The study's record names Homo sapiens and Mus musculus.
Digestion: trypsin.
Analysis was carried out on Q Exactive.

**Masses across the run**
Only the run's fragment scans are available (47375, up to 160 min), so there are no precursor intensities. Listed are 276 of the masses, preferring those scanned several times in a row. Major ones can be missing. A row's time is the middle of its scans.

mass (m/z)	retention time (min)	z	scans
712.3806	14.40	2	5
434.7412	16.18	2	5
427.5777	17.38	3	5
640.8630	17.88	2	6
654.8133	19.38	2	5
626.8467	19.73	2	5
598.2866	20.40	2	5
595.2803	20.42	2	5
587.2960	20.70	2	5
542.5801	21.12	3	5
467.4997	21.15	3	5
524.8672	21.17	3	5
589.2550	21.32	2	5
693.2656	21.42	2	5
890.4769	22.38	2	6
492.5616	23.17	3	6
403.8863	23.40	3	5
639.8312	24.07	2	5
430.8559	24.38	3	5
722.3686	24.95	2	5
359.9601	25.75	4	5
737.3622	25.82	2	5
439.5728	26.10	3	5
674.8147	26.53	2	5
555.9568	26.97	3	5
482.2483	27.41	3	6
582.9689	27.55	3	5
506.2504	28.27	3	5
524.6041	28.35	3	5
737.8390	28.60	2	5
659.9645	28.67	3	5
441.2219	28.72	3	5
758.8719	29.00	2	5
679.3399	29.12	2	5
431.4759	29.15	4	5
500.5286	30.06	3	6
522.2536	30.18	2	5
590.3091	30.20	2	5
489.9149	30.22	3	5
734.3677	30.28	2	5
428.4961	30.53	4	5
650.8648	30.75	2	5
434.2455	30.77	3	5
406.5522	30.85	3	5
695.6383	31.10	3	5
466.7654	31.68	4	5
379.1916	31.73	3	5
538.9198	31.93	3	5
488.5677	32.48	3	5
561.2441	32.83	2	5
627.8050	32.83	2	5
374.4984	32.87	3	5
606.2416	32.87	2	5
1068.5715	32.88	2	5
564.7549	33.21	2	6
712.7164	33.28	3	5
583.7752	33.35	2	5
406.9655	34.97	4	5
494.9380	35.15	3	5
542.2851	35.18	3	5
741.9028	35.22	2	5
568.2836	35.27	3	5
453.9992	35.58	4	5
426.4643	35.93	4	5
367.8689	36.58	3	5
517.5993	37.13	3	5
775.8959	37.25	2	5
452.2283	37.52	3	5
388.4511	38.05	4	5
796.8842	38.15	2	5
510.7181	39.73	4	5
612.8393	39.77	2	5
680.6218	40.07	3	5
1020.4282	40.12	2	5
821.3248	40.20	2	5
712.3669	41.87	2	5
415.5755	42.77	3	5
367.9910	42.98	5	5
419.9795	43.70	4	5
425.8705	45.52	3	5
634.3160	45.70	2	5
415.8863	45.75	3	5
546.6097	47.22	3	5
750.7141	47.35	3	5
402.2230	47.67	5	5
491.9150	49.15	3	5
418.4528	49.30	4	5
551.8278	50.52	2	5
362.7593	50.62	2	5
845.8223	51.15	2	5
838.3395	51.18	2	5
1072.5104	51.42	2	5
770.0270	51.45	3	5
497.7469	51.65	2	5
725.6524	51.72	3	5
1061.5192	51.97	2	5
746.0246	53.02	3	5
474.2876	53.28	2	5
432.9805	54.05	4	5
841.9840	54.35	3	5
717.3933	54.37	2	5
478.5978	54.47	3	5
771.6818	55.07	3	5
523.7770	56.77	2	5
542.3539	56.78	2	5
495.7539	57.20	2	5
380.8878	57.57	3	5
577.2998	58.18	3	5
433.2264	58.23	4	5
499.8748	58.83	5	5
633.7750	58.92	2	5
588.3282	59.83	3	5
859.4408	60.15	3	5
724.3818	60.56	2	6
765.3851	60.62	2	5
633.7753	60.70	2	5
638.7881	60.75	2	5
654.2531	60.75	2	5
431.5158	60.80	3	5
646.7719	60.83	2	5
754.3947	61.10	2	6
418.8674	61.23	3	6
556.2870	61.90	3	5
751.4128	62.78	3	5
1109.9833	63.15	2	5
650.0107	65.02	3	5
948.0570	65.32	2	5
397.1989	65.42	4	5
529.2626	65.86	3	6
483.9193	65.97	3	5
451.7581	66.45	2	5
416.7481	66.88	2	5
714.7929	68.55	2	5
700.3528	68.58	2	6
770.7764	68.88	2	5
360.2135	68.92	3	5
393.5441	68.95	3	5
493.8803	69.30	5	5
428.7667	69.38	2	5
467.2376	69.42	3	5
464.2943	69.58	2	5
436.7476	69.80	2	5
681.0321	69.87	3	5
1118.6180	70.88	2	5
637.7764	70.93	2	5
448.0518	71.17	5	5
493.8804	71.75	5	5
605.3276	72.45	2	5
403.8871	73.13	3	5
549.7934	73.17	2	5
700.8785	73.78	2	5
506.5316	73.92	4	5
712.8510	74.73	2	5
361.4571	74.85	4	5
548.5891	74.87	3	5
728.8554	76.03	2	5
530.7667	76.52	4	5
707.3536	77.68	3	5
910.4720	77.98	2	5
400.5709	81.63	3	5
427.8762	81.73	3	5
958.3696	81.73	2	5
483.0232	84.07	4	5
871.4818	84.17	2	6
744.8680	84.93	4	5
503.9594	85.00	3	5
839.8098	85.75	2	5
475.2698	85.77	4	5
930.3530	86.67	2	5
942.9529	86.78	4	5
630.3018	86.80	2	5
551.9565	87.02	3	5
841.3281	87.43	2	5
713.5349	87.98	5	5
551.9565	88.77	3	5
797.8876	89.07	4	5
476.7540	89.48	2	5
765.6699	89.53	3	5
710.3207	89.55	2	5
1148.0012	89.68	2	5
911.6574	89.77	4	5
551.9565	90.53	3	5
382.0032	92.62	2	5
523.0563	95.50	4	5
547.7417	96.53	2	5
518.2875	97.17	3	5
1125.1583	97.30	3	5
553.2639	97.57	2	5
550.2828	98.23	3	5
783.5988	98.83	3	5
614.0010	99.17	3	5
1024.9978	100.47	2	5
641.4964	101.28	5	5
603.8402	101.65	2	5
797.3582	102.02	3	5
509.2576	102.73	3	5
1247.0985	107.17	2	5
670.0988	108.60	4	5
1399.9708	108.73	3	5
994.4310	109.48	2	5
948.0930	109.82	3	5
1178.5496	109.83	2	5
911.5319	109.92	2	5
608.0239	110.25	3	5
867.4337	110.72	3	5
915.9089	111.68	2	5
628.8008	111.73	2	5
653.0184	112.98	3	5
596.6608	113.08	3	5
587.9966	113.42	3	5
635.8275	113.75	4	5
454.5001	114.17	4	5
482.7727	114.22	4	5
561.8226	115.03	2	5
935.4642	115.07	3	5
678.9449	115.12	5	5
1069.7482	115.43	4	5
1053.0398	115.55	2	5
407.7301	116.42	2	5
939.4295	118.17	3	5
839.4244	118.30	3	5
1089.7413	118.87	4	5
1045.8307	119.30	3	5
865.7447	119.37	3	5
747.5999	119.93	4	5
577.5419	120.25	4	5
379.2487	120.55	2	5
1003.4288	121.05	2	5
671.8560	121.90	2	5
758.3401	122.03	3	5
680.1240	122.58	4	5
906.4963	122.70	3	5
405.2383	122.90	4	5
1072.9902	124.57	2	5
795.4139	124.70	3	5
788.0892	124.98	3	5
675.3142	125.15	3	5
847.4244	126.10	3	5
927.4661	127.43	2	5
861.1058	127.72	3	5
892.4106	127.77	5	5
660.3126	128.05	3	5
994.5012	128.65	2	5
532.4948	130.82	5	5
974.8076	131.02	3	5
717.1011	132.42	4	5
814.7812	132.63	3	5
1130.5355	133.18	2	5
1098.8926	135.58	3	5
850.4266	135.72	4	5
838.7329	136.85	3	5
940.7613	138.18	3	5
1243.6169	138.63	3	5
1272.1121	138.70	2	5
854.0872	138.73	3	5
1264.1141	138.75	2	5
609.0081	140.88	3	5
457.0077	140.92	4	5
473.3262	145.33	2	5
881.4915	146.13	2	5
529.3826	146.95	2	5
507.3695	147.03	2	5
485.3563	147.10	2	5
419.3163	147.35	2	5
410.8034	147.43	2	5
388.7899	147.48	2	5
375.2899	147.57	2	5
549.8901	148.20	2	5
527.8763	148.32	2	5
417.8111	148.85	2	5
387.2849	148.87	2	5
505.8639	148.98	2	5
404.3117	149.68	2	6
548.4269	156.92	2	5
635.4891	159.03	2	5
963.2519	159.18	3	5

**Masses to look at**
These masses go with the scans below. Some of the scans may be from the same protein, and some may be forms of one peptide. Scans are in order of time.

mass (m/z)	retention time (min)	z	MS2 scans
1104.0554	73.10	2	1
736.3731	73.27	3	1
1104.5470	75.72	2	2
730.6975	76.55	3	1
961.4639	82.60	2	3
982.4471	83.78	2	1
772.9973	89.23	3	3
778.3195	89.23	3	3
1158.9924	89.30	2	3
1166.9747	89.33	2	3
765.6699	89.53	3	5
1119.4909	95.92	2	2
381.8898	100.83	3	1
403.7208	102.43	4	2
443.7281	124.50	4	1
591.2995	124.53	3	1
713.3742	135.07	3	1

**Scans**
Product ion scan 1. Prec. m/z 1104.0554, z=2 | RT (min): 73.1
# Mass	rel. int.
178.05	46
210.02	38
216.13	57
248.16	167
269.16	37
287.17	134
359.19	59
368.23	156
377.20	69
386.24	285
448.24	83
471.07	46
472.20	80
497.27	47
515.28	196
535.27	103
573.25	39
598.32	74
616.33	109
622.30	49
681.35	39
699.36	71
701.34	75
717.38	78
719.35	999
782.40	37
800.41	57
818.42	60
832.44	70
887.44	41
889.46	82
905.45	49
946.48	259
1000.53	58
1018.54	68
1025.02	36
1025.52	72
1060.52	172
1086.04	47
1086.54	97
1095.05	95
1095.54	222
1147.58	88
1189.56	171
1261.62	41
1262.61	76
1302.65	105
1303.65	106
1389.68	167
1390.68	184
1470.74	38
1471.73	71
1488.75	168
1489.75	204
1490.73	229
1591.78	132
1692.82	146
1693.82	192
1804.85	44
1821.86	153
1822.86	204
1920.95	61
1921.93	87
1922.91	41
Matched peaks:
| m/z | ion |
|---|---|
| 248.16 | y2 |
| 377.20 | y3 |
| 448.24 | y4 |
| 535.27 | y5 |
| 622.30 | y6 |
| 719.35 | y7 |
| 832.44 | y8 |
| 889.46 | y9 |
| 946.48 | y10 |
| 1060.52 | y11 |
| 1189.56 | y12 |
| 1302.65 | y13 |
| 1389.68 | y14 |
| 1490.73 | y15 |
| 1591.78 | y16 |
| 1692.82 | y17 |
| 1821.86 | y18 |
| 1920.95 | y19 |
| 1025.02 | y20++ |
| 287.17 | b3 |
| 386.24 | b4 |
| 515.28 | b5 |
| 616.33 | b6 |
| 717.38 | b7 |
| 818.42 | b8 |
| 905.45 | b9 |
| 1018.54 | b10 |
| 1147.58 | b11 |
| 1261.62 | b12 |
| 1488.75 | b15 |
| 359.19 | y3-H2O |
| 701.34 | y7-H2O |
| 1804.85 | y18-NH3 |
| 269.16 | b3-H2O |
| 368.23 | b4-H2O |
| 497.27 | b5-H2O |
| 598.32 | b6-H2O |
| 699.36 | b7-H2O |
| 800.41 | b8-H2O |
| 887.44 | b9-H2O |
| 1000.53 | b10-H2O |
| 1470.74 | b15-H2O |
| 1471.73 | b15-NH3 |
| 1095.05 | precursor-H2O++ |
| 1095.54 | precursor-NH3++ |
| 216.13 | internal-SK |
| 472.20 | internal-PSSAE |
| 573.25 | internal-PSSAET |
| 1025.52 | y20++ 13C |
| 1303.65 | y13 13C |
| 1390.68 | y14 13C |
| 1489.75 | b15 13C |
| 1693.82 | y17 13C |
| 1822.86 | y18 13C |
Candidate sequences:
#1 ASKVETTTSLENGGLPSSAETK: 0.99

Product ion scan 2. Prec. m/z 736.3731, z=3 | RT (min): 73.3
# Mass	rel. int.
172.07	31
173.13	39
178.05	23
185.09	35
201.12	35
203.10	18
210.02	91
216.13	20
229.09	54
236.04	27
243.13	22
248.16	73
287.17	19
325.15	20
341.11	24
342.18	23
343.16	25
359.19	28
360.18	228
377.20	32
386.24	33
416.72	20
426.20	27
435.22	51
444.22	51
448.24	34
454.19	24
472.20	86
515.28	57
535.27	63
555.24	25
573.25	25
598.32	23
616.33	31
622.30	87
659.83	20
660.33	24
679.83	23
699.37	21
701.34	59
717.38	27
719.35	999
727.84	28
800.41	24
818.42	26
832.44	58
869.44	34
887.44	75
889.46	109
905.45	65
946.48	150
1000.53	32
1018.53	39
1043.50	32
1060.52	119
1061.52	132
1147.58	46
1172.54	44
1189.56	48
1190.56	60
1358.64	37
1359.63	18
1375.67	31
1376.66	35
Same neutral mass as scan 1, in a different charge state and at about the same time. Shared peaks include that scan's y5, y6, y7, y8, y9, y10, y11 and y12.
Matched peaks:
| m/z | ion |
|---|---|
| 248.16 | y2 |
| 377.20 | y3 |
| 448.24 | y4 |
| 535.27 | y5 |
| 622.30 | y6 |
| 719.35 | y7 |
| 360.18 | y7++ |
| 832.44 | y8 |
| 416.72 | y8++ |
| 889.46 | y9 |
| 946.48 | y10 |
| 1060.52 | y11 |
| 1189.56 | y12 |
| 287.17 | b3 |
| 386.24 | b4 |
| 515.28 | b5 |
| 616.33 | b6 |
| 717.38 | b7 |
| 359.19 | b7++ |
| 818.42 | b8 |
| 905.45 | b9 |
| 1018.53 | b10 |
| 1147.58 | b11 |
| 659.83 | b13++ |
| 1375.67 | b14 |
| 701.34 | y7-H2O |
| 1043.50 | y11-NH3 |
| 1172.54 | y12-NH3 |
| 598.32 | b6-H2O |
| 699.37 | b7-H2O |
| 800.41 | b8-H2O |
| 887.44 | b9-H2O |
| 444.22 | b9-H2O++ |
| 1000.53 | b10-H2O |
| 1358.64 | b14-NH3 |
| 679.83 | b14-NH3++ |
| 172.07 | internal-NG |
| 173.13 | internal-SL-CO |
| 185.09 | internal-PS |
| 201.12 | internal-SL |
| 203.10 | internal-TT |
| 216.13 | internal-SK |
| 229.09 | internal-NGG |
| 243.13 | internal-LE |
| 342.18 | internal-NGGL |
| 343.16 | internal-PSSA |
| 472.20 | internal-PSSAE |
| 573.25 | internal-PSSAET |
| 660.33 | b13++ 13C |
| 1190.56 | y12 13C |
| 1376.66 | b14 13C |
Candidate sequences:
#1 ASKVETTTSLENGGLPSSAETK: 0.99

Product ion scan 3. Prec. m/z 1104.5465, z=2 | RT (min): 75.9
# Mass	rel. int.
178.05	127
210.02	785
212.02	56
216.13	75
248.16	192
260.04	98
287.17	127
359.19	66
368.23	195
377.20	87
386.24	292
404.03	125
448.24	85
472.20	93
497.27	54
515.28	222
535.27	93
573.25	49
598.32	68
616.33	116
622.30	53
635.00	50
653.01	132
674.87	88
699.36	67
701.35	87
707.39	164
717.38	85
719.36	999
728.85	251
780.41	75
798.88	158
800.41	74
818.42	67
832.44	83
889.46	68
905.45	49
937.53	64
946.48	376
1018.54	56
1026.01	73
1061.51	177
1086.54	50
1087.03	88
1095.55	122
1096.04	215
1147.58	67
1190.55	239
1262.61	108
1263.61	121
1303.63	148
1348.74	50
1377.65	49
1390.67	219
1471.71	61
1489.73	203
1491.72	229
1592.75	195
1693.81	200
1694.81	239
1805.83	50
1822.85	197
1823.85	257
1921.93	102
Relative to scan 2, this peptide measures about 0.98 Da heavier. Recurring here: that scan's y3, y4, y5, y6, y7, y8, y9 and y10. Shifted by that mass: scan 2's y11 to 1061.51, y12 to 1190.55.
Matched peaks:
| m/z | ion |
|---|---|
| 248.16 | y2 |
| 377.20 | y3 |
| 448.24 | y4 |
| 535.27 | y5 |
| 622.30 | y6 |
| 719.36 | y7 |
| 832.44 | y8 |
| 889.46 | y9 |
| 946.48 | y10 |
| 1061.51 | y11 |
| 1190.55 | y12 |
| 1303.63 | y13 |
| 1390.67 | y14 |
| 1491.72 | y15 |
| 1592.75 | y16 |
| 1693.81 | y17 |
| 1822.85 | y18 |
| 1921.93 | y19 |
| 287.17 | b3 |
| 386.24 | b4 |
| 515.28 | b5 |
| 616.33 | b6 |
| 717.38 | b7 |
| 818.42 | b8 |
| 905.45 | b9 |
| 1018.54 | b10 |
| 1147.58 | b11 |
| 1262.61 | b12 |
| 1489.73 | b15 |
| 359.19 | y3-H2O |
| 701.35 | y7-H2O |
| 1805.83 | y18-NH3 |
| 368.23 | b4-H2O |
| 497.27 | b5-H2O |
| 598.32 | b6-H2O |
| 699.36 | b7-H2O |
| 800.41 | b8-H2O |
| 1471.71 | b15-H2O |
| 1095.55 | precursor-H2O++ |
| 216.13 | internal-SK |
| 573.25 | internal-PSSAET |
| 1096.04 | precursor-H2O++ 13C |
| 1263.61 | b12 13C |
| 1694.81 | y17 13C |
| 1823.85 | y18 13C |
Candidate sequences:
#1 ASKVETTTSLEN[Deamidated]GGLPSSAETK: 0.99

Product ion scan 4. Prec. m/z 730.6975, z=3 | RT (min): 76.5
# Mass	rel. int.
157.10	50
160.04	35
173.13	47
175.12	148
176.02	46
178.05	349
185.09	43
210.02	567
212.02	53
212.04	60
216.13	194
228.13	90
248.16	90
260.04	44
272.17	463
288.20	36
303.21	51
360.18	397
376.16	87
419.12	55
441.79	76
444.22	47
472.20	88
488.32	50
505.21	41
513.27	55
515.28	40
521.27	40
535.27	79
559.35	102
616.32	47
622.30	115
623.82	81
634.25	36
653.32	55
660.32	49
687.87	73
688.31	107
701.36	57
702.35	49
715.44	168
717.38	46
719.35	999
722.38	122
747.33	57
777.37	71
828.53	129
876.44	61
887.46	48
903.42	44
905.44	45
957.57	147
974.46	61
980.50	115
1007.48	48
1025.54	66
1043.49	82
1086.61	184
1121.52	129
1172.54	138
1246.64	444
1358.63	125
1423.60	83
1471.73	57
Against scan 1, the neutral mass is about 17.03 Da lighter. Recurring here: that scan's b5, b6, b7, b9, y2, y5, y6 and y7. Moved by the same mass: scan 1's b15 to 1471.73, y11 to 1043.49, y12 to 1172.54.
Matched peaks:
| m/z | ion |
|---|---|
| 248.16 | y2 |
| 535.27 | y5 |
| 622.30 | y6 |
| 719.35 | y7 |
| 360.18 | y7++ |
| 1043.49 | y11 |
| 1172.54 | y12 |
| 515.28 | b5 |
| 616.32 | b6 |
| 717.38 | b7 |
| 905.44 | b9 |
| 1358.63 | b14 |
| 1471.73 | b15 |
| 701.36 | y7-H2O |
| 1007.48 | y20-H2O++ |
| 887.46 | b9-H2O |
| 444.22 | b9-H2O++ |
| 228.13 | internal-GGL |
| 472.20 | internal-PSSAE |
Candidate sequences:
#1 ASKVETTTSLEN[Ammonia-loss]GGLPSSAETK: 0.70

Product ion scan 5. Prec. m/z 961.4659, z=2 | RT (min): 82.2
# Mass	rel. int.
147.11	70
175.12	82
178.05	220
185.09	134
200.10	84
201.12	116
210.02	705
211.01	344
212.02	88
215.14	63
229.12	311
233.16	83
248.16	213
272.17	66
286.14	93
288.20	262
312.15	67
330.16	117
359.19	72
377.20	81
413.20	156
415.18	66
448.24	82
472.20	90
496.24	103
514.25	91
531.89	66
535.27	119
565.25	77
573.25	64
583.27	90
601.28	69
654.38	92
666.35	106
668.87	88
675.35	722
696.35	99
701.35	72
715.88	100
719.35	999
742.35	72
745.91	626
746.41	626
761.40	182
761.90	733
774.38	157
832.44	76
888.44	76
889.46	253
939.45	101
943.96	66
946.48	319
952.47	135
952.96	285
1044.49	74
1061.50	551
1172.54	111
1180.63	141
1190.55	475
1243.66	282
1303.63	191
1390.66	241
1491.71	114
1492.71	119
Compared with scan 3, the neutral mass is about 286.16 Da lighter. Shared peaks include that scan's y8, y9, y10, y11, y12, y13, y14 and y15. Moved by the same mass: scan 3's b5 to 229.12 (b2 here), b6 to 330.16 (b3 here).
Matched peaks:
| m/z | ion |
|---|---|
| 147.11 | y1 |
| 248.16 | y2 |
| 377.20 | y3 |
| 448.24 | y4 |
| 535.27 | y5 |
| 719.35 | y7 |
| 832.44 | y8 |
| 889.46 | y9 |
| 946.48 | y10 |
| 1061.50 | y11 |
| 1190.55 | y12 |
| 1303.63 | y13 |
| 1390.66 | y14 |
| 1491.71 | y15 |
| 229.12 | b2 |
| 330.16 | b3 |
| 359.19 | y3-H2O |
| 1044.49 | y11-NH3 |
| 1172.54 | y12-H2O |
| 312.15 | b3-H2O |
| 413.20 | b4-H2O |
| 514.25 | b5-H2O |
| 601.28 | b6-H2O |
| 201.12 | a2 |
| 185.09 | internal-PS |
| 415.18 | internal-LEN[Deamidated]G |
| 472.20 | internal-PSSAE |
| 573.25 | internal-PSSAET |
| 1492.71 | y15 13C |
Candidate sequences:
#1 VETTTSLEN[Deamidated]GGLPSSAETK: 0.99

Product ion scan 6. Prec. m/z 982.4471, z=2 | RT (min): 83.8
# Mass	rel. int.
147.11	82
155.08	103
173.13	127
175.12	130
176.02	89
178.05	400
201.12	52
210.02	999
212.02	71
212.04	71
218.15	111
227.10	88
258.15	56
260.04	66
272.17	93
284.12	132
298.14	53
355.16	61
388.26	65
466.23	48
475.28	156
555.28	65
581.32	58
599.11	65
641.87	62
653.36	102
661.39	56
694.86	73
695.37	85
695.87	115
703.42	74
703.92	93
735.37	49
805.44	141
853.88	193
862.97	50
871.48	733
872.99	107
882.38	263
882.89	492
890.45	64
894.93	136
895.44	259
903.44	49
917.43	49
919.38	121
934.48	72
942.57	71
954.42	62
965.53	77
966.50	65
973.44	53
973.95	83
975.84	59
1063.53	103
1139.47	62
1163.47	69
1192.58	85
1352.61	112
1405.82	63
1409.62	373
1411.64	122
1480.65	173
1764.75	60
Matched peaks:
| m/z | ion |
|---|---|
| 147.11 | y1 |
| 218.15 | y2 |
| 388.26 | y4 |
| 475.28 | y5 |
| 661.39 | y7 |
| 805.44 | y9 |
| 934.48 | y10 |
| 1063.53 | y11 |
| 1192.58 | y12 |
| 1352.61 | y13 |
| 1409.62 | y14 |
| 1480.65 | y15 |
| 853.88 | y17++ |
| 882.38 | y18++ |
| 201.12 | b2 |
| 258.15 | b3 |
| 555.28 | b6 |
| 466.23 | b5-H2O |
| 173.13 | a2 |
| 973.44 | precursor-H2O++ |
| 973.95 | precursor-NH3++ |
| 284.12 | internal-GPE |
| 298.14 | internal-PEA |
| 355.16 | internal-GPEA |
| 882.89 | y18++ 13C |
Candidate sequences:
#1 SIGPEAGC[Carbamidomethyl]EEEGSSVSGLAK: 0.99

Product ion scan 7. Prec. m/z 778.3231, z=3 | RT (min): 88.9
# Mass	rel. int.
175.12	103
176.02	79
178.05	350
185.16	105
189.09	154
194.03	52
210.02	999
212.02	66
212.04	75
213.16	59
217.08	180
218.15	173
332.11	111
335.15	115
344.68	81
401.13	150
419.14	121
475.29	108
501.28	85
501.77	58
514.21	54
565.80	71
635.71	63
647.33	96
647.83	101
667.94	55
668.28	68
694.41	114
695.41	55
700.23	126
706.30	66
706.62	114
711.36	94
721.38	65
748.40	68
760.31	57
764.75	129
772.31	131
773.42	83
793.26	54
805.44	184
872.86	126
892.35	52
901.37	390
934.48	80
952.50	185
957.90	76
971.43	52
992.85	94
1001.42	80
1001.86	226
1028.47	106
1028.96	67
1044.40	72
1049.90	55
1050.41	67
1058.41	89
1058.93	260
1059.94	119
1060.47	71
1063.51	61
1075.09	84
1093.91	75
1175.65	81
Matched peaks:
| m/z | ion |
|---|---|
| 218.15 | y2 |
| 475.29 | y5 |
| 805.44 | y9 |
| 934.48 | y10 |
| 1063.51 | y11 |
| 872.86 | y17++ |
| 901.37 | y18++ |
| 957.90 | y19++ |
| 1001.42 | y20++ |
| 1058.93 | y21++ |
| 706.30 | y21+++ |
| 217.08 | b2 |
| 332.11 | b3 |
| 419.14 | b4 |
| 1050.41 | y21-NH3++ |
| 401.13 | b4-H2O |
| 514.21 | b5-H2O |
| 668.28 | b7-H2O |
| 189.09 | a2 |
| 772.31 | precursor-H2O+++ |
| 706.62 | y21+++ 13C |
Candidate sequences:
#1 SEDSIGPEAGC[Carbamidomethyl]EEEGSSVSGLAK + a potassium ion in place of a proton (+37.956 Da) (site open): 0.40

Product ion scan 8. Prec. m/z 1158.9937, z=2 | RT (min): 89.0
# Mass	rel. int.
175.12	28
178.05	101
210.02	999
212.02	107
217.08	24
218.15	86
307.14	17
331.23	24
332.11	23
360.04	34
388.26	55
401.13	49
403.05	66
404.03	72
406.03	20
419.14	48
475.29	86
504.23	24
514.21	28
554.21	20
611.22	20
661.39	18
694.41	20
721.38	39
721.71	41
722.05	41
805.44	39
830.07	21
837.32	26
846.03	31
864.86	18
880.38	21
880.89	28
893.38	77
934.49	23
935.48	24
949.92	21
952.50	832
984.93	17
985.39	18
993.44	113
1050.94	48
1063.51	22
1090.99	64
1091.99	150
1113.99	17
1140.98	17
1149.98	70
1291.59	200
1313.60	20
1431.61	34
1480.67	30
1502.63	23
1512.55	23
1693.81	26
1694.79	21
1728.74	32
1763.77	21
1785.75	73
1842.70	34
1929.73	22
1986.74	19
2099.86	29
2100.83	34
Against scan 6, the neutral mass is about 353.09 Da heavier. Shared peaks include that scan's y2, y4, y5, y7, y9, y10, y11 and y15.
Matched peaks:
| m/z | ion |
|---|---|
| 218.15 | y2 |
| 331.23 | y3 |
| 388.26 | y4 |
| 475.29 | y5 |
| 661.39 | y7 |
| 805.44 | y9 |
| 934.49 | y10 |
| 1063.51 | y11 |
| 1480.67 | y15 |
| 1728.74 | y17 |
| 864.86 | y17++ |
| 1785.75 | y18 |
| 893.38 | y18++ |
| 949.92 | y19++ |
| 993.44 | y20++ |
| 1050.94 | y21++ |
| 217.08 | b2 |
| 332.11 | b3 |
| 419.14 | b4 |
| 837.32 | b8 |
| 1512.55 | b14 |
| 1842.70 | b18 |
| 1929.73 | b19 |
| 1986.74 | b20 |
| 2099.86 | b21 |
| 984.93 | y20-NH3++ |
| 401.13 | b4-H2O |
| 514.21 | b5-H2O |
| 1149.98 | precursor-H2O++ |
Candidate sequences:
#1 SEDSIGPEAGC[Carbamidomethyl]EEEGSSVSGLAK plus a sodium ion in place of a proton (+21.982 Da), site not determined: 0.90

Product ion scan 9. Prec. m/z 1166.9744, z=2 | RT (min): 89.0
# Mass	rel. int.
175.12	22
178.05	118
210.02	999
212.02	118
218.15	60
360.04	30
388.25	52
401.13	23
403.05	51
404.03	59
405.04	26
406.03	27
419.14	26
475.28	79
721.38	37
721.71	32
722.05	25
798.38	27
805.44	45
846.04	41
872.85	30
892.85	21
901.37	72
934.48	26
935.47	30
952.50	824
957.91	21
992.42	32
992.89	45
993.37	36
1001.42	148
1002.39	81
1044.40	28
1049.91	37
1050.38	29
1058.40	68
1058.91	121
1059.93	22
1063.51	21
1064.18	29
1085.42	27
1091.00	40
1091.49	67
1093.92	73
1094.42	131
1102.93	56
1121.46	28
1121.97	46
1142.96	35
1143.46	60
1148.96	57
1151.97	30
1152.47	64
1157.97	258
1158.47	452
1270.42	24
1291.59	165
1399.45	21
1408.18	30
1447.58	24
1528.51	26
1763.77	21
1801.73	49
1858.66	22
Matched peaks:
| m/z | ion |
|---|---|
| 218.15 | y2 |
| 388.25 | y4 |
| 475.28 | y5 |
| 805.44 | y9 |
| 934.48 | y10 |
| 1063.51 | y11 |
| 872.85 | y17++ |
| 1801.73 | y18 |
| 901.37 | y18++ |
| 957.91 | y19++ |
| 1001.42 | y20++ |
| 419.14 | b4 |
| 1270.42 | b12 |
| 1399.45 | b13 |
| 1528.51 | b14 |
| 1858.66 | b18 |
| 892.85 | y18-NH3++ |
| 992.42 | y20-H2O++ |
| 401.13 | b4-H2O |
| 1157.97 | precursor-H2O++ |
| 1158.47 | precursor-NH3++ |
Candidate sequences:
#1 SEDSIGPEAGC[Carbamidomethyl]EEEGSSVSGLAK + a calcium ion in place of two protons (+37.947 Da) (site open): 0.40

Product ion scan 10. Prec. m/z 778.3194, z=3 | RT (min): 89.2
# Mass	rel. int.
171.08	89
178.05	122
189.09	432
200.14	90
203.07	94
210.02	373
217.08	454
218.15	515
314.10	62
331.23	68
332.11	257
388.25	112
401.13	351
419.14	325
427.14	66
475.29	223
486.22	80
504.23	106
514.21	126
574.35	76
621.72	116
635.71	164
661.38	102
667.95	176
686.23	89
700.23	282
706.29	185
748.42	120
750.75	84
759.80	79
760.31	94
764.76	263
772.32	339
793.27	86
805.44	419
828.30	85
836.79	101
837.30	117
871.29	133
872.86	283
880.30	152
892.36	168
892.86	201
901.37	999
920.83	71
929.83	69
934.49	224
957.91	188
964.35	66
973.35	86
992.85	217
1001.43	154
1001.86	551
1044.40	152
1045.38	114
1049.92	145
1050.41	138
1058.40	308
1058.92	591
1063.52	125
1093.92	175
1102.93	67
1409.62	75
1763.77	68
Against scan 8, this peptide measures about 15.96 Da heavier. Recurring here: scan 8's y2, y3, y4, y5, y7, y9, y10 and y11. Moved by the same mass, divided by the ion's charge: scan 8's y17++ to 872.86, y18++ to 901.37, y19++ to 957.91, y20++ to 1001.43.
Matched peaks:
| m/z | ion |
|---|---|
| 218.15 | y2 |
| 331.23 | y3 |
| 388.25 | y4 |
| 475.29 | y5 |
| 574.35 | y6 |
| 661.38 | y7 |
| 748.42 | y8 |
| 805.44 | y9 |
| 934.49 | y10 |
| 1063.52 | y11 |
| 1409.62 | y14 |
| 872.86 | y17++ |
| 901.37 | y18++ |
| 957.91 | y19++ |
| 1001.43 | y20++ |
| 667.95 | y20+++ |
| 706.29 | y21+++ |
| 217.08 | b2 |
| 332.11 | b3 |
| 419.14 | b4 |
| 200.14 | y2-H2O |
| 892.36 | y18-H2O++ |
| 1049.92 | y21-H2O++ |
| 314.10 | b3-H2O |
| 401.13 | b4-H2O |
| 514.21 | b5-H2O |
| 189.09 | a2 |
| 772.32 | precursor-H2O+++ |
| 203.07 | internal-DS |
| 892.86 | y18-H2O++ 13C |
Candidate sequences:
#1 SEDSIGPEAGC[Carbamidomethyl]EEEGSSVSGLAK with a calcium ion in place of two protons (+37.947 Da); the site is not settled: 0.90

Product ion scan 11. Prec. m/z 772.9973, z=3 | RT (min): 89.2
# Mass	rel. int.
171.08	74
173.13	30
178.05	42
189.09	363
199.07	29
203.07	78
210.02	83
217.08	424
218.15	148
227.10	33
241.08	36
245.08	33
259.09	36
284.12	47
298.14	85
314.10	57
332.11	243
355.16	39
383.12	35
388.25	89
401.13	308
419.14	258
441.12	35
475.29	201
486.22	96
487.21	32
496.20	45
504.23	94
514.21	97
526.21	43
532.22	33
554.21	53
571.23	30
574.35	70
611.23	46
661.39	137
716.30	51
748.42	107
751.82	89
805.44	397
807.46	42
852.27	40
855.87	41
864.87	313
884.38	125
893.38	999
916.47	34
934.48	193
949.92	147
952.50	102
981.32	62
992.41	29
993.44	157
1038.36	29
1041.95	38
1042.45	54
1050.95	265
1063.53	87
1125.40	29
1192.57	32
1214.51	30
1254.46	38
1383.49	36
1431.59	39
Matched peaks: no ion series assigned
Candidate sequences: no peptide assigned

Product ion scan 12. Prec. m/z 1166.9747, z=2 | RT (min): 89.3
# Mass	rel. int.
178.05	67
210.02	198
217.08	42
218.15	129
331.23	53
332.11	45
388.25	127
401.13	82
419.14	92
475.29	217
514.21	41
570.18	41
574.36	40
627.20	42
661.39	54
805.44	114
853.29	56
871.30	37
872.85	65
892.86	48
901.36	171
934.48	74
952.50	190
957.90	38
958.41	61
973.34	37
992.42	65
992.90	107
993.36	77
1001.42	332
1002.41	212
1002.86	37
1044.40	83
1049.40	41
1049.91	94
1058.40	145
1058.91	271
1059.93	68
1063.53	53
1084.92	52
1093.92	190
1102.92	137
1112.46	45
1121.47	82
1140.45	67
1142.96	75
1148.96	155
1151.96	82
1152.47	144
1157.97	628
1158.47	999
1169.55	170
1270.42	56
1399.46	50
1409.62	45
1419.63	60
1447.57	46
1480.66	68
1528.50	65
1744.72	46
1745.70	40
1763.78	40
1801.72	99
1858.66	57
Matched peaks: no ion series assigned
Candidate sequences: no reliable match

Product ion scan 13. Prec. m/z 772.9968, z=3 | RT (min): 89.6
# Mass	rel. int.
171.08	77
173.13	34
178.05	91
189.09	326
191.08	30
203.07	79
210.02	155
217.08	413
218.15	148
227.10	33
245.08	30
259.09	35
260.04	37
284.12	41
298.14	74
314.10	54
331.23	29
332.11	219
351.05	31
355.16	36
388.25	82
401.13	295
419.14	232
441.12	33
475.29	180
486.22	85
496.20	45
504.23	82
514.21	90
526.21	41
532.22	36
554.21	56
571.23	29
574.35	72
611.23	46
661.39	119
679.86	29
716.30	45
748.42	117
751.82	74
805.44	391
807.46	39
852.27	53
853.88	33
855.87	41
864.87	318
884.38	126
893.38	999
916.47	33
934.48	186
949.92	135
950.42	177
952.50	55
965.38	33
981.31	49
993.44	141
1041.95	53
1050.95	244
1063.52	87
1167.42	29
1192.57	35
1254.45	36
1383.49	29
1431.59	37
Matched peaks: no ion series assigned
Candidate sequences: none found

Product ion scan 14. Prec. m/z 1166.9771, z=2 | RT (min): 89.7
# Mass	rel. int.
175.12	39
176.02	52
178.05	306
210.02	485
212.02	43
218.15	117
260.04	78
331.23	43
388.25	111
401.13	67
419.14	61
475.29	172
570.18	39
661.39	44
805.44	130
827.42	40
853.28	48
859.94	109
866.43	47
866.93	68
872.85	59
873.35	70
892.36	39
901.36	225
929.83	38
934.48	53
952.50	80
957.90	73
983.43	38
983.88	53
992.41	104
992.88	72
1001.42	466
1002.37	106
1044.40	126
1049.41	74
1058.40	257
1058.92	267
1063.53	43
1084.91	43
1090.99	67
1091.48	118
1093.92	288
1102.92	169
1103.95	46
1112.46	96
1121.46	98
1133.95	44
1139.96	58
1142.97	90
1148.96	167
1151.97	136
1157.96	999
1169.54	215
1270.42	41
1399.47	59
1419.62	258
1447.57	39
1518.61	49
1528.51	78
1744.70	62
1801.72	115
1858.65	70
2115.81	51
The same neutral mass as scan 10, in a different charge state and at about the same time. A modification may sit on another residue here, which would move the fragments between the two sites. Shared peaks include scan 10's y7, y9, y10, y11, y17++, y18++, y19++ and y20++.
Matched peaks:
| m/z | ion |
|---|---|
| 218.15 | y2 |
| 331.23 | y3 |
| 388.25 | y4 |
| 475.29 | y5 |
| 661.39 | y7 |
| 805.44 | y9 |
| 934.48 | y10 |
| 1063.53 | y11 |
| 1744.70 | y17 |
| 872.85 | y17++ |
| 1801.72 | y18 |
| 901.36 | y18++ |
| 957.90 | y19++ |
| 1001.42 | y20++ |
| 419.14 | b4 |
| 853.28 | b8 |
| 1270.42 | b12 |
| 1399.47 | b13 |
| 1528.51 | b14 |
| 1858.65 | b18 |
| 2115.81 | b21 |
| 892.36 | y18-H2O++ |
| 992.41 | y20-H2O++ |
| 401.13 | b4-H2O |
| 1157.96 | precursor-H2O++ |
| 873.35 | y17++ 13C |
Candidate sequences:
#1 SEDSIGPEAGC[Carbamidomethyl]EEEGSSVSGLAK with a potassium ion in place of a proton (+37.956 Da) (unlocalised): 0.90

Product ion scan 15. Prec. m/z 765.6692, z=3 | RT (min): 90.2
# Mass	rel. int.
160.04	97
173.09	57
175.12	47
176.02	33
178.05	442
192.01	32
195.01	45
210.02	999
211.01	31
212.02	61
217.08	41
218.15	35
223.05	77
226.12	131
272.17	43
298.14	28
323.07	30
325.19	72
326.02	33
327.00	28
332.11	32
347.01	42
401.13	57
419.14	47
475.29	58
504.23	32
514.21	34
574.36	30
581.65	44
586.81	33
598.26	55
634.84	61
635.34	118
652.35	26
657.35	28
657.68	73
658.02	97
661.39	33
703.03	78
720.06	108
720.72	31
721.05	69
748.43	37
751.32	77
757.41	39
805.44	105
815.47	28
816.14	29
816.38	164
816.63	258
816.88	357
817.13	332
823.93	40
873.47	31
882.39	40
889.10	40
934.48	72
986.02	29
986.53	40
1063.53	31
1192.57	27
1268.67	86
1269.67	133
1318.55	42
Against scan 8, the neutral mass is about 21.99 Da lighter. The peaks in common include scan 8's b3, b4, y2, y5, y7, y9, y10 and y11. Shifted by that mass, divided by the ion's charge: scan 8's y18++ to 882.39.
Matched peaks:
| m/z | ion |
|---|---|
| 218.15 | y2 |
| 475.29 | y5 |
| 574.36 | y6 |
| 661.39 | y7 |
| 748.43 | y8 |
| 805.44 | y9 |
| 934.48 | y10 |
| 1063.53 | y11 |
| 1192.57 | y12 |
| 882.39 | y18++ |
| 217.08 | b2 |
| 332.11 | b3 |
| 419.14 | b4 |
| 401.13 | b4-H2O |
| 514.21 | b5-H2O |
Candidate sequences:
#1 SEDSIGPEAGC[Carbamidomethyl]EEEGSSVSGLAK: 0.90

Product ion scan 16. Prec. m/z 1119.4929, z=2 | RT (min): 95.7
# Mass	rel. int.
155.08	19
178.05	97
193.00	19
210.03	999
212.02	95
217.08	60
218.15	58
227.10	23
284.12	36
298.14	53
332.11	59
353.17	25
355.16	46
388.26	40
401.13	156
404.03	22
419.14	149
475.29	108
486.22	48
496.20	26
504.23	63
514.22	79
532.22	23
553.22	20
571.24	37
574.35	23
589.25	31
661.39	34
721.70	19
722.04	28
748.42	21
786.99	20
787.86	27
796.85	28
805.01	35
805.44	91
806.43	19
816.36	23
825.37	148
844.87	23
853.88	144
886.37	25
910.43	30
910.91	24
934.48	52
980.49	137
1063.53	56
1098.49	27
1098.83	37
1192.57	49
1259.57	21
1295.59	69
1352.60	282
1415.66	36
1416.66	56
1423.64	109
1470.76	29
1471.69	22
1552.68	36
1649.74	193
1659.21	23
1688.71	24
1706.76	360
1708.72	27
Compared with scan 15, the neutral mass is about 57.01 Da lighter. Recurring here: that scan's y5, y6, y7, y8, y9, y10, y11 and y12. Shifted by that mass, divided by the ion's charge: that scan's y18++ to 853.88.
Matched peaks:
| m/z | ion |
|---|---|
| 218.15 | y2 |
| 388.26 | y4 |
| 475.29 | y5 |
| 574.35 | y6 |
| 661.39 | y7 |
| 748.42 | y8 |
| 805.44 | y9 |
| 934.48 | y10 |
| 1063.53 | y11 |
| 1192.57 | y12 |
| 1295.59 | y13 |
| 1352.60 | y14 |
| 1423.64 | y15 |
| 1552.68 | y16 |
| 1649.74 | y17 |
| 825.37 | y17++ |
| 1706.76 | y18 |
| 853.88 | y18++ |
| 910.43 | y19++ |
| 217.08 | b2 |
| 332.11 | b3 |
| 419.14 | b4 |
| 532.22 | b5 |
| 589.25 | b6 |
| 816.36 | y17-H2O++ |
| 401.13 | b4-H2O |
| 514.22 | b5-H2O |
| 571.24 | b6-H2O |
| 504.23 | a5 |
| 155.08 | internal-GP |
| 227.10 | internal-PE |
| 284.12 | internal-GPE |
| 298.14 | internal-PEA |
| 355.16 | internal-GPEA |
Candidate sequences:
#1 SEDSIGPEAGCEEEGSSVSGLAK: 0.99

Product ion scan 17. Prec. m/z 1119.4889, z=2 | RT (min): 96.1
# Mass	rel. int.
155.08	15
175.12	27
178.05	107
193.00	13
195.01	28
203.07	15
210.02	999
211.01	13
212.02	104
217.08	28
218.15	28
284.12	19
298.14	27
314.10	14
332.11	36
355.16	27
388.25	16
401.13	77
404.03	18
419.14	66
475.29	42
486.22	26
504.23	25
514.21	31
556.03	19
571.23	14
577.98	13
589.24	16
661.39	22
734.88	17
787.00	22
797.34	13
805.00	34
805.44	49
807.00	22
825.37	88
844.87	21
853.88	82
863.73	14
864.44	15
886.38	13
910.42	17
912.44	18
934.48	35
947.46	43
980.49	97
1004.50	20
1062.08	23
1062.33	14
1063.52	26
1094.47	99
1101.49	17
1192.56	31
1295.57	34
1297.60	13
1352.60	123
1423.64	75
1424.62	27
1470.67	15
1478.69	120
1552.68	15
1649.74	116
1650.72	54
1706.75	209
Same precursor as scan 16 and at about the same time. Recurring here: that scan's y14, y15, y16, y17, y17++, y18, y18++ and y19++.
Matched peaks:
| m/z | ion |
|---|---|
| 218.15 | y2 |
| 388.25 | y4 |
| 475.29 | y5 |
| 661.39 | y7 |
| 805.44 | y9 |
| 934.48 | y10 |
| 1063.52 | y11 |
| 1192.56 | y12 |
| 1295.57 | y13 |
| 1352.60 | y14 |
| 1423.64 | y15 |
| 1552.68 | y16 |
| 1649.74 | y17 |
| 825.37 | y17++ |
| 1706.75 | y18 |
| 853.88 | y18++ |
| 910.42 | y19++ |
| 217.08 | b2 |
| 332.11 | b3 |
| 419.14 | b4 |
| 589.24 | b6 |
| 886.38 | b9 |
| 844.87 | y18-H2O++ |
| 314.10 | b3-H2O |
| 401.13 | b4-H2O |
| 514.21 | b5-H2O |
| 571.23 | b6-H2O |
| 284.12 | internal-GPE |
| 298.14 | internal-PEA |
| 355.16 | internal-GPEA |
Candidate sequences:
#1 SEDSIGPEAGCEEEGSSVSGLAK: 0.99

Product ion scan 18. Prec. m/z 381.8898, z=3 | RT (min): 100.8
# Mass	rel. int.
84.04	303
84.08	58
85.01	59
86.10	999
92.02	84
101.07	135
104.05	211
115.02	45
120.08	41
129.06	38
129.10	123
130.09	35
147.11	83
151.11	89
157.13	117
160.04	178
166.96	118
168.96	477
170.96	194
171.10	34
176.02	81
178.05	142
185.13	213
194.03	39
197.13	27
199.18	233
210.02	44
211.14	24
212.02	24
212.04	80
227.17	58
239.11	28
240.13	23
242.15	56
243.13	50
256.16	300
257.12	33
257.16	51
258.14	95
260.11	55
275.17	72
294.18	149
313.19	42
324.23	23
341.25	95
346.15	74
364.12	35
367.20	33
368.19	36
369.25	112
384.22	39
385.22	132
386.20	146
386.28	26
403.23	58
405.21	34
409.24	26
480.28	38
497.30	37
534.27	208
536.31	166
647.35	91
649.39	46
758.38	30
Matched peaks:
| m/z | ion |
|---|---|
| 147.11 | y1 |
| 275.17 | y2 |
| 403.23 | y3 |
| 534.27 | y4 |
| 647.35 | y5 |
| 185.13 | b2 |
| 256.16 | b3 |
| 369.25 | b4 |
| 497.30 | b5 |
| 129.10 | y1-H2O |
| 130.09 | y1-NH3 |
| 257.16 | y2-H2O |
| 258.14 | y2-NH3 |
| 385.22 | y3-H2O |
| 386.20 | y3-NH3 |
| 758.38 | y6-NH3 |
| 157.13 | a2 |
| 341.25 | a4 |
| 242.15 | internal-LQ |
| 257.12 | internal-QQ |
| 260.11 | internal-MQ |
| 313.19 | internal-ALQ |
| 384.22 | internal-AALQ |
| 84.04 | imm Q-NH3 |
| 84.08 | imm K-NH3 |
| 86.10 | imm L/I |
| 101.07 | imm Q |
| 104.05 | imm M |
Candidate sequences:
#1 LAALQLMQQK: 0.99

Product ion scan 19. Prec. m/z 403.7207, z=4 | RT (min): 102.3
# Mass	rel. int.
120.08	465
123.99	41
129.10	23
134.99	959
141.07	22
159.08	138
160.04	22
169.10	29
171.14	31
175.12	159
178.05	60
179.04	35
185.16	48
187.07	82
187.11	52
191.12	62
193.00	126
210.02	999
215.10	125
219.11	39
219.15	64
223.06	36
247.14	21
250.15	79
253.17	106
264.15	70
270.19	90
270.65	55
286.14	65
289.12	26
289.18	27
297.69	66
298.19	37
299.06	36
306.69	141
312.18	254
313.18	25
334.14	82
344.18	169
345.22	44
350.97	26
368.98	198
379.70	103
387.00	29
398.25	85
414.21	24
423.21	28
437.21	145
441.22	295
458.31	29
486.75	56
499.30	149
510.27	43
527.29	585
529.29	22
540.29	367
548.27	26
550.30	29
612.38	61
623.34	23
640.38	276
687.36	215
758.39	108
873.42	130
Matched peaks:
| m/z | ion |
|---|---|
| 175.12 | y1 |
| 312.18 | y2 |
| 441.22 | y3 |
| 540.29 | y4 |
| 270.65 | y4++ |
| 687.36 | y5 |
| 344.18 | y5++ |
| 758.39 | y6 |
| 379.70 | y6++ |
| 873.42 | y7 |
| 437.21 | y7++ |
| 486.75 | y8++ |
| 270.19 | b2 |
| 398.25 | b3 |
| 527.29 | b4 |
| 264.15 | b4++ |
| 640.38 | b5 |
| 423.21 | y3-H2O |
| 253.17 | b2-NH3 |
| 191.12 | b3-NH3++ |
| 510.27 | b4-NH3 |
| 499.30 | a4 |
| 612.38 | a5 |
| 159.08 | internal-DA-CO |
| 187.07 | internal-DA |
| 187.11 | internal-VD-CO |
| 215.10 | internal-VD |
| 219.11 | internal-AF |
| 219.15 | internal-FV-CO |
| 247.14 | internal-FV |
| 286.14 | internal-VDA |
| 334.14 | internal-DAF |
| 414.21 | internal-RQE |
| 120.08 | imm F |
Candidate sequences:
#1 LRQELVDAFVEHR: 0.99

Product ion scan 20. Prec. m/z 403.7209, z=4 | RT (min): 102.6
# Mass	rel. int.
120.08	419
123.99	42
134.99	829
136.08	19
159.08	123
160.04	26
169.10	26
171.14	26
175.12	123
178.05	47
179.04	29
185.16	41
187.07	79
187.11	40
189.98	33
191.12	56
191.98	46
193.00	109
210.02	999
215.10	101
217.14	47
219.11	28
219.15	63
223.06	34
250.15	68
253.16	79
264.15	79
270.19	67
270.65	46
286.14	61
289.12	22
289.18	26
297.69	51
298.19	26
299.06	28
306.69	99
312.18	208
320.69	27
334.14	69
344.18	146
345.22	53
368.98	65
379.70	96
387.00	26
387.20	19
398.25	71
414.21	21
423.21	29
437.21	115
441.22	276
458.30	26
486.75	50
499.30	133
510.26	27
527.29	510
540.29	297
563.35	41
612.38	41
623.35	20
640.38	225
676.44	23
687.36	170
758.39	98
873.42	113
The same precursor as scan 19 and at about the same time. The peaks in common include scan 19's y4++, y5, y5++, y6, y6++, y7, y7++ and y8++.
Matched peaks:
| m/z | ion |
|---|---|
| 175.12 | y1 |
| 312.18 | y2 |
| 441.22 | y3 |
| 540.29 | y4 |
| 270.65 | y4++ |
| 687.36 | y5 |
| 344.18 | y5++ |
| 758.39 | y6 |
| 379.70 | y6++ |
| 873.42 | y7 |
| 437.21 | y7++ |
| 486.75 | y8++ |
| 270.19 | b2 |
| 398.25 | b3 |
| 527.29 | b4 |
| 264.15 | b4++ |
| 640.38 | b5 |
| 320.69 | b5++ |
| 423.21 | y3-H2O |
| 253.16 | b2-NH3 |
| 191.12 | b3-NH3++ |
| 510.26 | b4-NH3 |
| 623.35 | b5-NH3 |
| 499.30 | a4 |
| 612.38 | a5 |
| 159.08 | internal-DA-CO |
| 187.07 | internal-DA |
| 187.11 | internal-VD-CO |
| 215.10 | internal-VD |
| 219.11 | internal-AF |
| 286.14 | internal-VDA |
| 334.14 | internal-DAF |
| 414.21 | internal-RQE |
| 120.08 | imm F |
Candidate sequences:
#1 LRQELVDAFVEHR: 0.99

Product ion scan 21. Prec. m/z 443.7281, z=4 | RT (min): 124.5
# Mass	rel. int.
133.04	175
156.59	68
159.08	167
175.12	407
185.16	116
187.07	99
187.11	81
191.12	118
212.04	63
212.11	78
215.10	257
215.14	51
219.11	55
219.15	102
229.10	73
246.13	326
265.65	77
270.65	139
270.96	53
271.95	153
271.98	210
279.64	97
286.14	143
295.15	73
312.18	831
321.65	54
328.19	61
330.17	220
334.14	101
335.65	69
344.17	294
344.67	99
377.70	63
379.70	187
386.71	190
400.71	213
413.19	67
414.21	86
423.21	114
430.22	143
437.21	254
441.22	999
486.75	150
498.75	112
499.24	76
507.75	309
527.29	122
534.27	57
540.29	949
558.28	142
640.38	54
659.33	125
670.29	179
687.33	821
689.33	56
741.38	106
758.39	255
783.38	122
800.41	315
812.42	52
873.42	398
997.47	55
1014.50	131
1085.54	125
Against scan 20, the neutral mass is about 160.03 Da heavier. The peaks in common include scan 20's y3, y4, y4++, y6, y6++, y7, y7++ and y8++. Shifted by that mass, divided by the ion's charge: scan 20's b2 to 430.22 (b3 here), b3 to 558.28 (b4 here), b5 to 800.41 (b6 here), b5++ to 400.71 (b6++ here).
Matched peaks:
| m/z | ion |
|---|---|
| 175.12 | y1 |
| 312.18 | y2 |
| 156.59 | y2++ |
| 441.22 | y3 |
| 540.29 | y4 |
| 270.65 | y4++ |
| 758.39 | y6 |
| 379.70 | y6++ |
| 873.42 | y7 |
| 437.21 | y7++ |
| 486.75 | y8++ |
| 430.22 | b3 |
| 558.28 | b4 |
| 279.64 | b4++ |
| 800.41 | b6 |
| 400.71 | b6++ |
| 1014.50 | b8 |
| 507.75 | b8++ |
| 1085.54 | b9 |
| 295.15 | y2-NH3 |
| 423.21 | y3-H2O |
| 212.11 | y3-H2O++ |
| 413.19 | b3-NH3 |
| 670.29 | b5-NH3 |
| 335.65 | b5-NH3++ |
| 783.38 | b6-NH3 |
| 997.47 | b8-NH3 |
| 498.75 | b8-H2O++ |
| 499.24 | b8-NH3++ |
| 534.27 | b9-H2O++ |
| 133.04 | a1 |
| 246.13 | a2 |
| 159.08 | internal-DA-CO |
| 187.07 | internal-DA |
| 187.11 | internal-VD-CO |
| 191.12 | internal-AF-CO |
| 215.10 | internal-VD |
| 219.11 | internal-AF |
| 286.14 | internal-VDA |
| 328.19 | internal-LVD |
| 334.14 | internal-DAF |
| 414.21 | internal-RQE |
| 527.29 | internal-LRQE |
Candidate sequences:
#1 C[Carbamidomethyl]LRQELVDAFVEHR: 0.99

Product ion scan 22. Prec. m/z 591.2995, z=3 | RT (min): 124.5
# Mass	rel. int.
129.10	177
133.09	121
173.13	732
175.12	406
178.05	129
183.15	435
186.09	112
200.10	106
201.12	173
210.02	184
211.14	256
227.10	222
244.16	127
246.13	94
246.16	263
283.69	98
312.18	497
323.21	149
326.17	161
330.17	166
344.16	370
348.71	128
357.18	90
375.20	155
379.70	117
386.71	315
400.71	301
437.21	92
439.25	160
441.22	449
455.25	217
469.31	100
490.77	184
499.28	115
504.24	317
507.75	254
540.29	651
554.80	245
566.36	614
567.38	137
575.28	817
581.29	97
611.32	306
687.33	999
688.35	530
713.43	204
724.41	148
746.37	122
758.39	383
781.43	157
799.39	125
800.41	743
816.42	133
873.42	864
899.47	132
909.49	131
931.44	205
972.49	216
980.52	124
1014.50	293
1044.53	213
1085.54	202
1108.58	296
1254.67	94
The same neutral mass as scan 21, at another charge and at about the same time. The peaks in common include that scan's y1, y2, y3, y4, y6, y6++, y7 and y7++.
Matched peaks:
| m/z | ion |
|---|---|
| 175.12 | y1 |
| 312.18 | y2 |
| 441.22 | y3 |
| 540.29 | y4 |
| 758.39 | y6 |
| 379.70 | y6++ |
| 873.42 | y7 |
| 437.21 | y7++ |
| 972.49 | y8 |
| 344.16 | b5++ |
| 800.41 | b6 |
| 400.71 | b6++ |
| 899.47 | b7 |
| 1014.50 | b8 |
| 507.75 | b8++ |
| 1085.54 | b9 |
| 799.39 | b13++ |
| 246.13 | a2 |
Candidate sequences:
#1 C[Carbamidomethyl]LRQELVDAFVEHR: 0.99

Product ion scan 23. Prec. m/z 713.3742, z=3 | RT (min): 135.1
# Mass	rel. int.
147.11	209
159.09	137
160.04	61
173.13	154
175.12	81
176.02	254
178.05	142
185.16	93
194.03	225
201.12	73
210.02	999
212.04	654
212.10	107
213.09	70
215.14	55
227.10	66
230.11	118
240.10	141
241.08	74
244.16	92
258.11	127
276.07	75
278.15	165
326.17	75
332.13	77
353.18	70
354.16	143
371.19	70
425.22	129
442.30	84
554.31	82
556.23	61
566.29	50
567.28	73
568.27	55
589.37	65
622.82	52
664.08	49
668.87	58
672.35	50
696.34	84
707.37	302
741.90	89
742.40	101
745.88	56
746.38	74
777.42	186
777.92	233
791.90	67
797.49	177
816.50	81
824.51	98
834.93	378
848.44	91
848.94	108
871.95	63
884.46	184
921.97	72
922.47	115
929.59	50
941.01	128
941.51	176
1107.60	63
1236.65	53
Matched peaks:
| m/z | ion |
|---|---|
| 147.11 | y1 |
| 278.15 | y2 |
| 425.22 | y3 |
| 1107.60 | y8 |
| 554.31 | y8++ |
| 1236.65 | y9 |
| 741.90 | y11++ |
| 777.42 | y12++ |
| 834.93 | y13++ |
| 884.46 | y14++ |
| 941.01 | y15++ |
| 258.11 | b2 |
| 371.19 | b3 |
| 240.10 | b2-H2O |
| 241.08 | b2-NH3 |
| 353.18 | b3-H2O |
| 354.16 | b3-NH3 |
| 567.28 | b5-H2O |
| 791.90 | b13-H2O++ |
| 848.44 | b14-H2O++ |
| 848.94 | b14-NH3++ |
| 922.47 | b15-NH3++ |
| 230.11 | a2 |
| 707.37 | precursor-H2O+++ |
| 742.40 | y11++ 13C |
| 777.92 | y12++ 13C |
| 941.51 | y15++ 13C |
Candidate sequences:
#1 QELVDAFVEHRYLLFMK: 0.99

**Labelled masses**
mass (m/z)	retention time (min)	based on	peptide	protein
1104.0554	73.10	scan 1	ASKVETTTSLENGGLPSSAETK	Cluh
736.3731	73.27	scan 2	ASKVETTTSLENGGLPSSAETK	Cluh
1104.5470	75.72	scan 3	ASKVETTTSLEN[Deamidated]GGLPSSAETK	Cluh
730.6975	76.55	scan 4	ASKVETTTSLEN[Ammonia-loss]GGLPSSAETK (uncertain)	Cluh, if the peptide is right
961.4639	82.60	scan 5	VETTTSLEN[Deamidated]GGLPSSAETK	Cluh
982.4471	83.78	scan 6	SIGPEAGC[Carbamidomethyl]EEEGSSVSGLAK	Cluh
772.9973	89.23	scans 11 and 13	unassigned	-
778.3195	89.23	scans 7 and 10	SEDSIGPEAGC[Carbamidomethyl]EEEGSSVSGLAK + a calcium ion in place of two protons (+37.947 Da) (site open)	Cluh
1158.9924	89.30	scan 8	SEDSIGPEAGC[Carbamidomethyl]EEEGSSVSGLAK with a sodium ion in place of a proton (+21.982 Da); the site is not settled	Cluh
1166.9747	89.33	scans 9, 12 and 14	SEDSIGPEAGC[Carbamidomethyl]EEEGSSVSGLAK and a potassium ion in place of a proton (+37.956 Da), position not fixed by the fragments	Cluh
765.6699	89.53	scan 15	SEDSIGPEAGC[Carbamidomethyl]EEEGSSVSGLAK	Cluh
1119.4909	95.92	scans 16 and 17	SEDSIGPEAGCEEEGSSVSGLAK	Cluh
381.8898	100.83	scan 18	LAALQLMQQK	Cluh
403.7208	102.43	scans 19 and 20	LRQELVDAFVEHR	Cluh
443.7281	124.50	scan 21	C[Carbamidomethyl]LRQELVDAFVEHR	Cluh
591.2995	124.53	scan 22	C[Carbamidomethyl]LRQELVDAFVEHR	Cluh
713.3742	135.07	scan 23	QELVDAFVEHRYLLFMK	Cluh

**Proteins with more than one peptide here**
- Scans 1, 2, 3, 5, 6, 8, 10, 14, 15, 16, 17, 18, 19, 20, 21, 22 and 23: 8 peptides of Clustered mitochondria protein homolog (Cluh, Q5SW19, Mus musculus). These scans cover residues 603-677 of its 1315 residues. Scans 4, 7 and 9 may belong here too.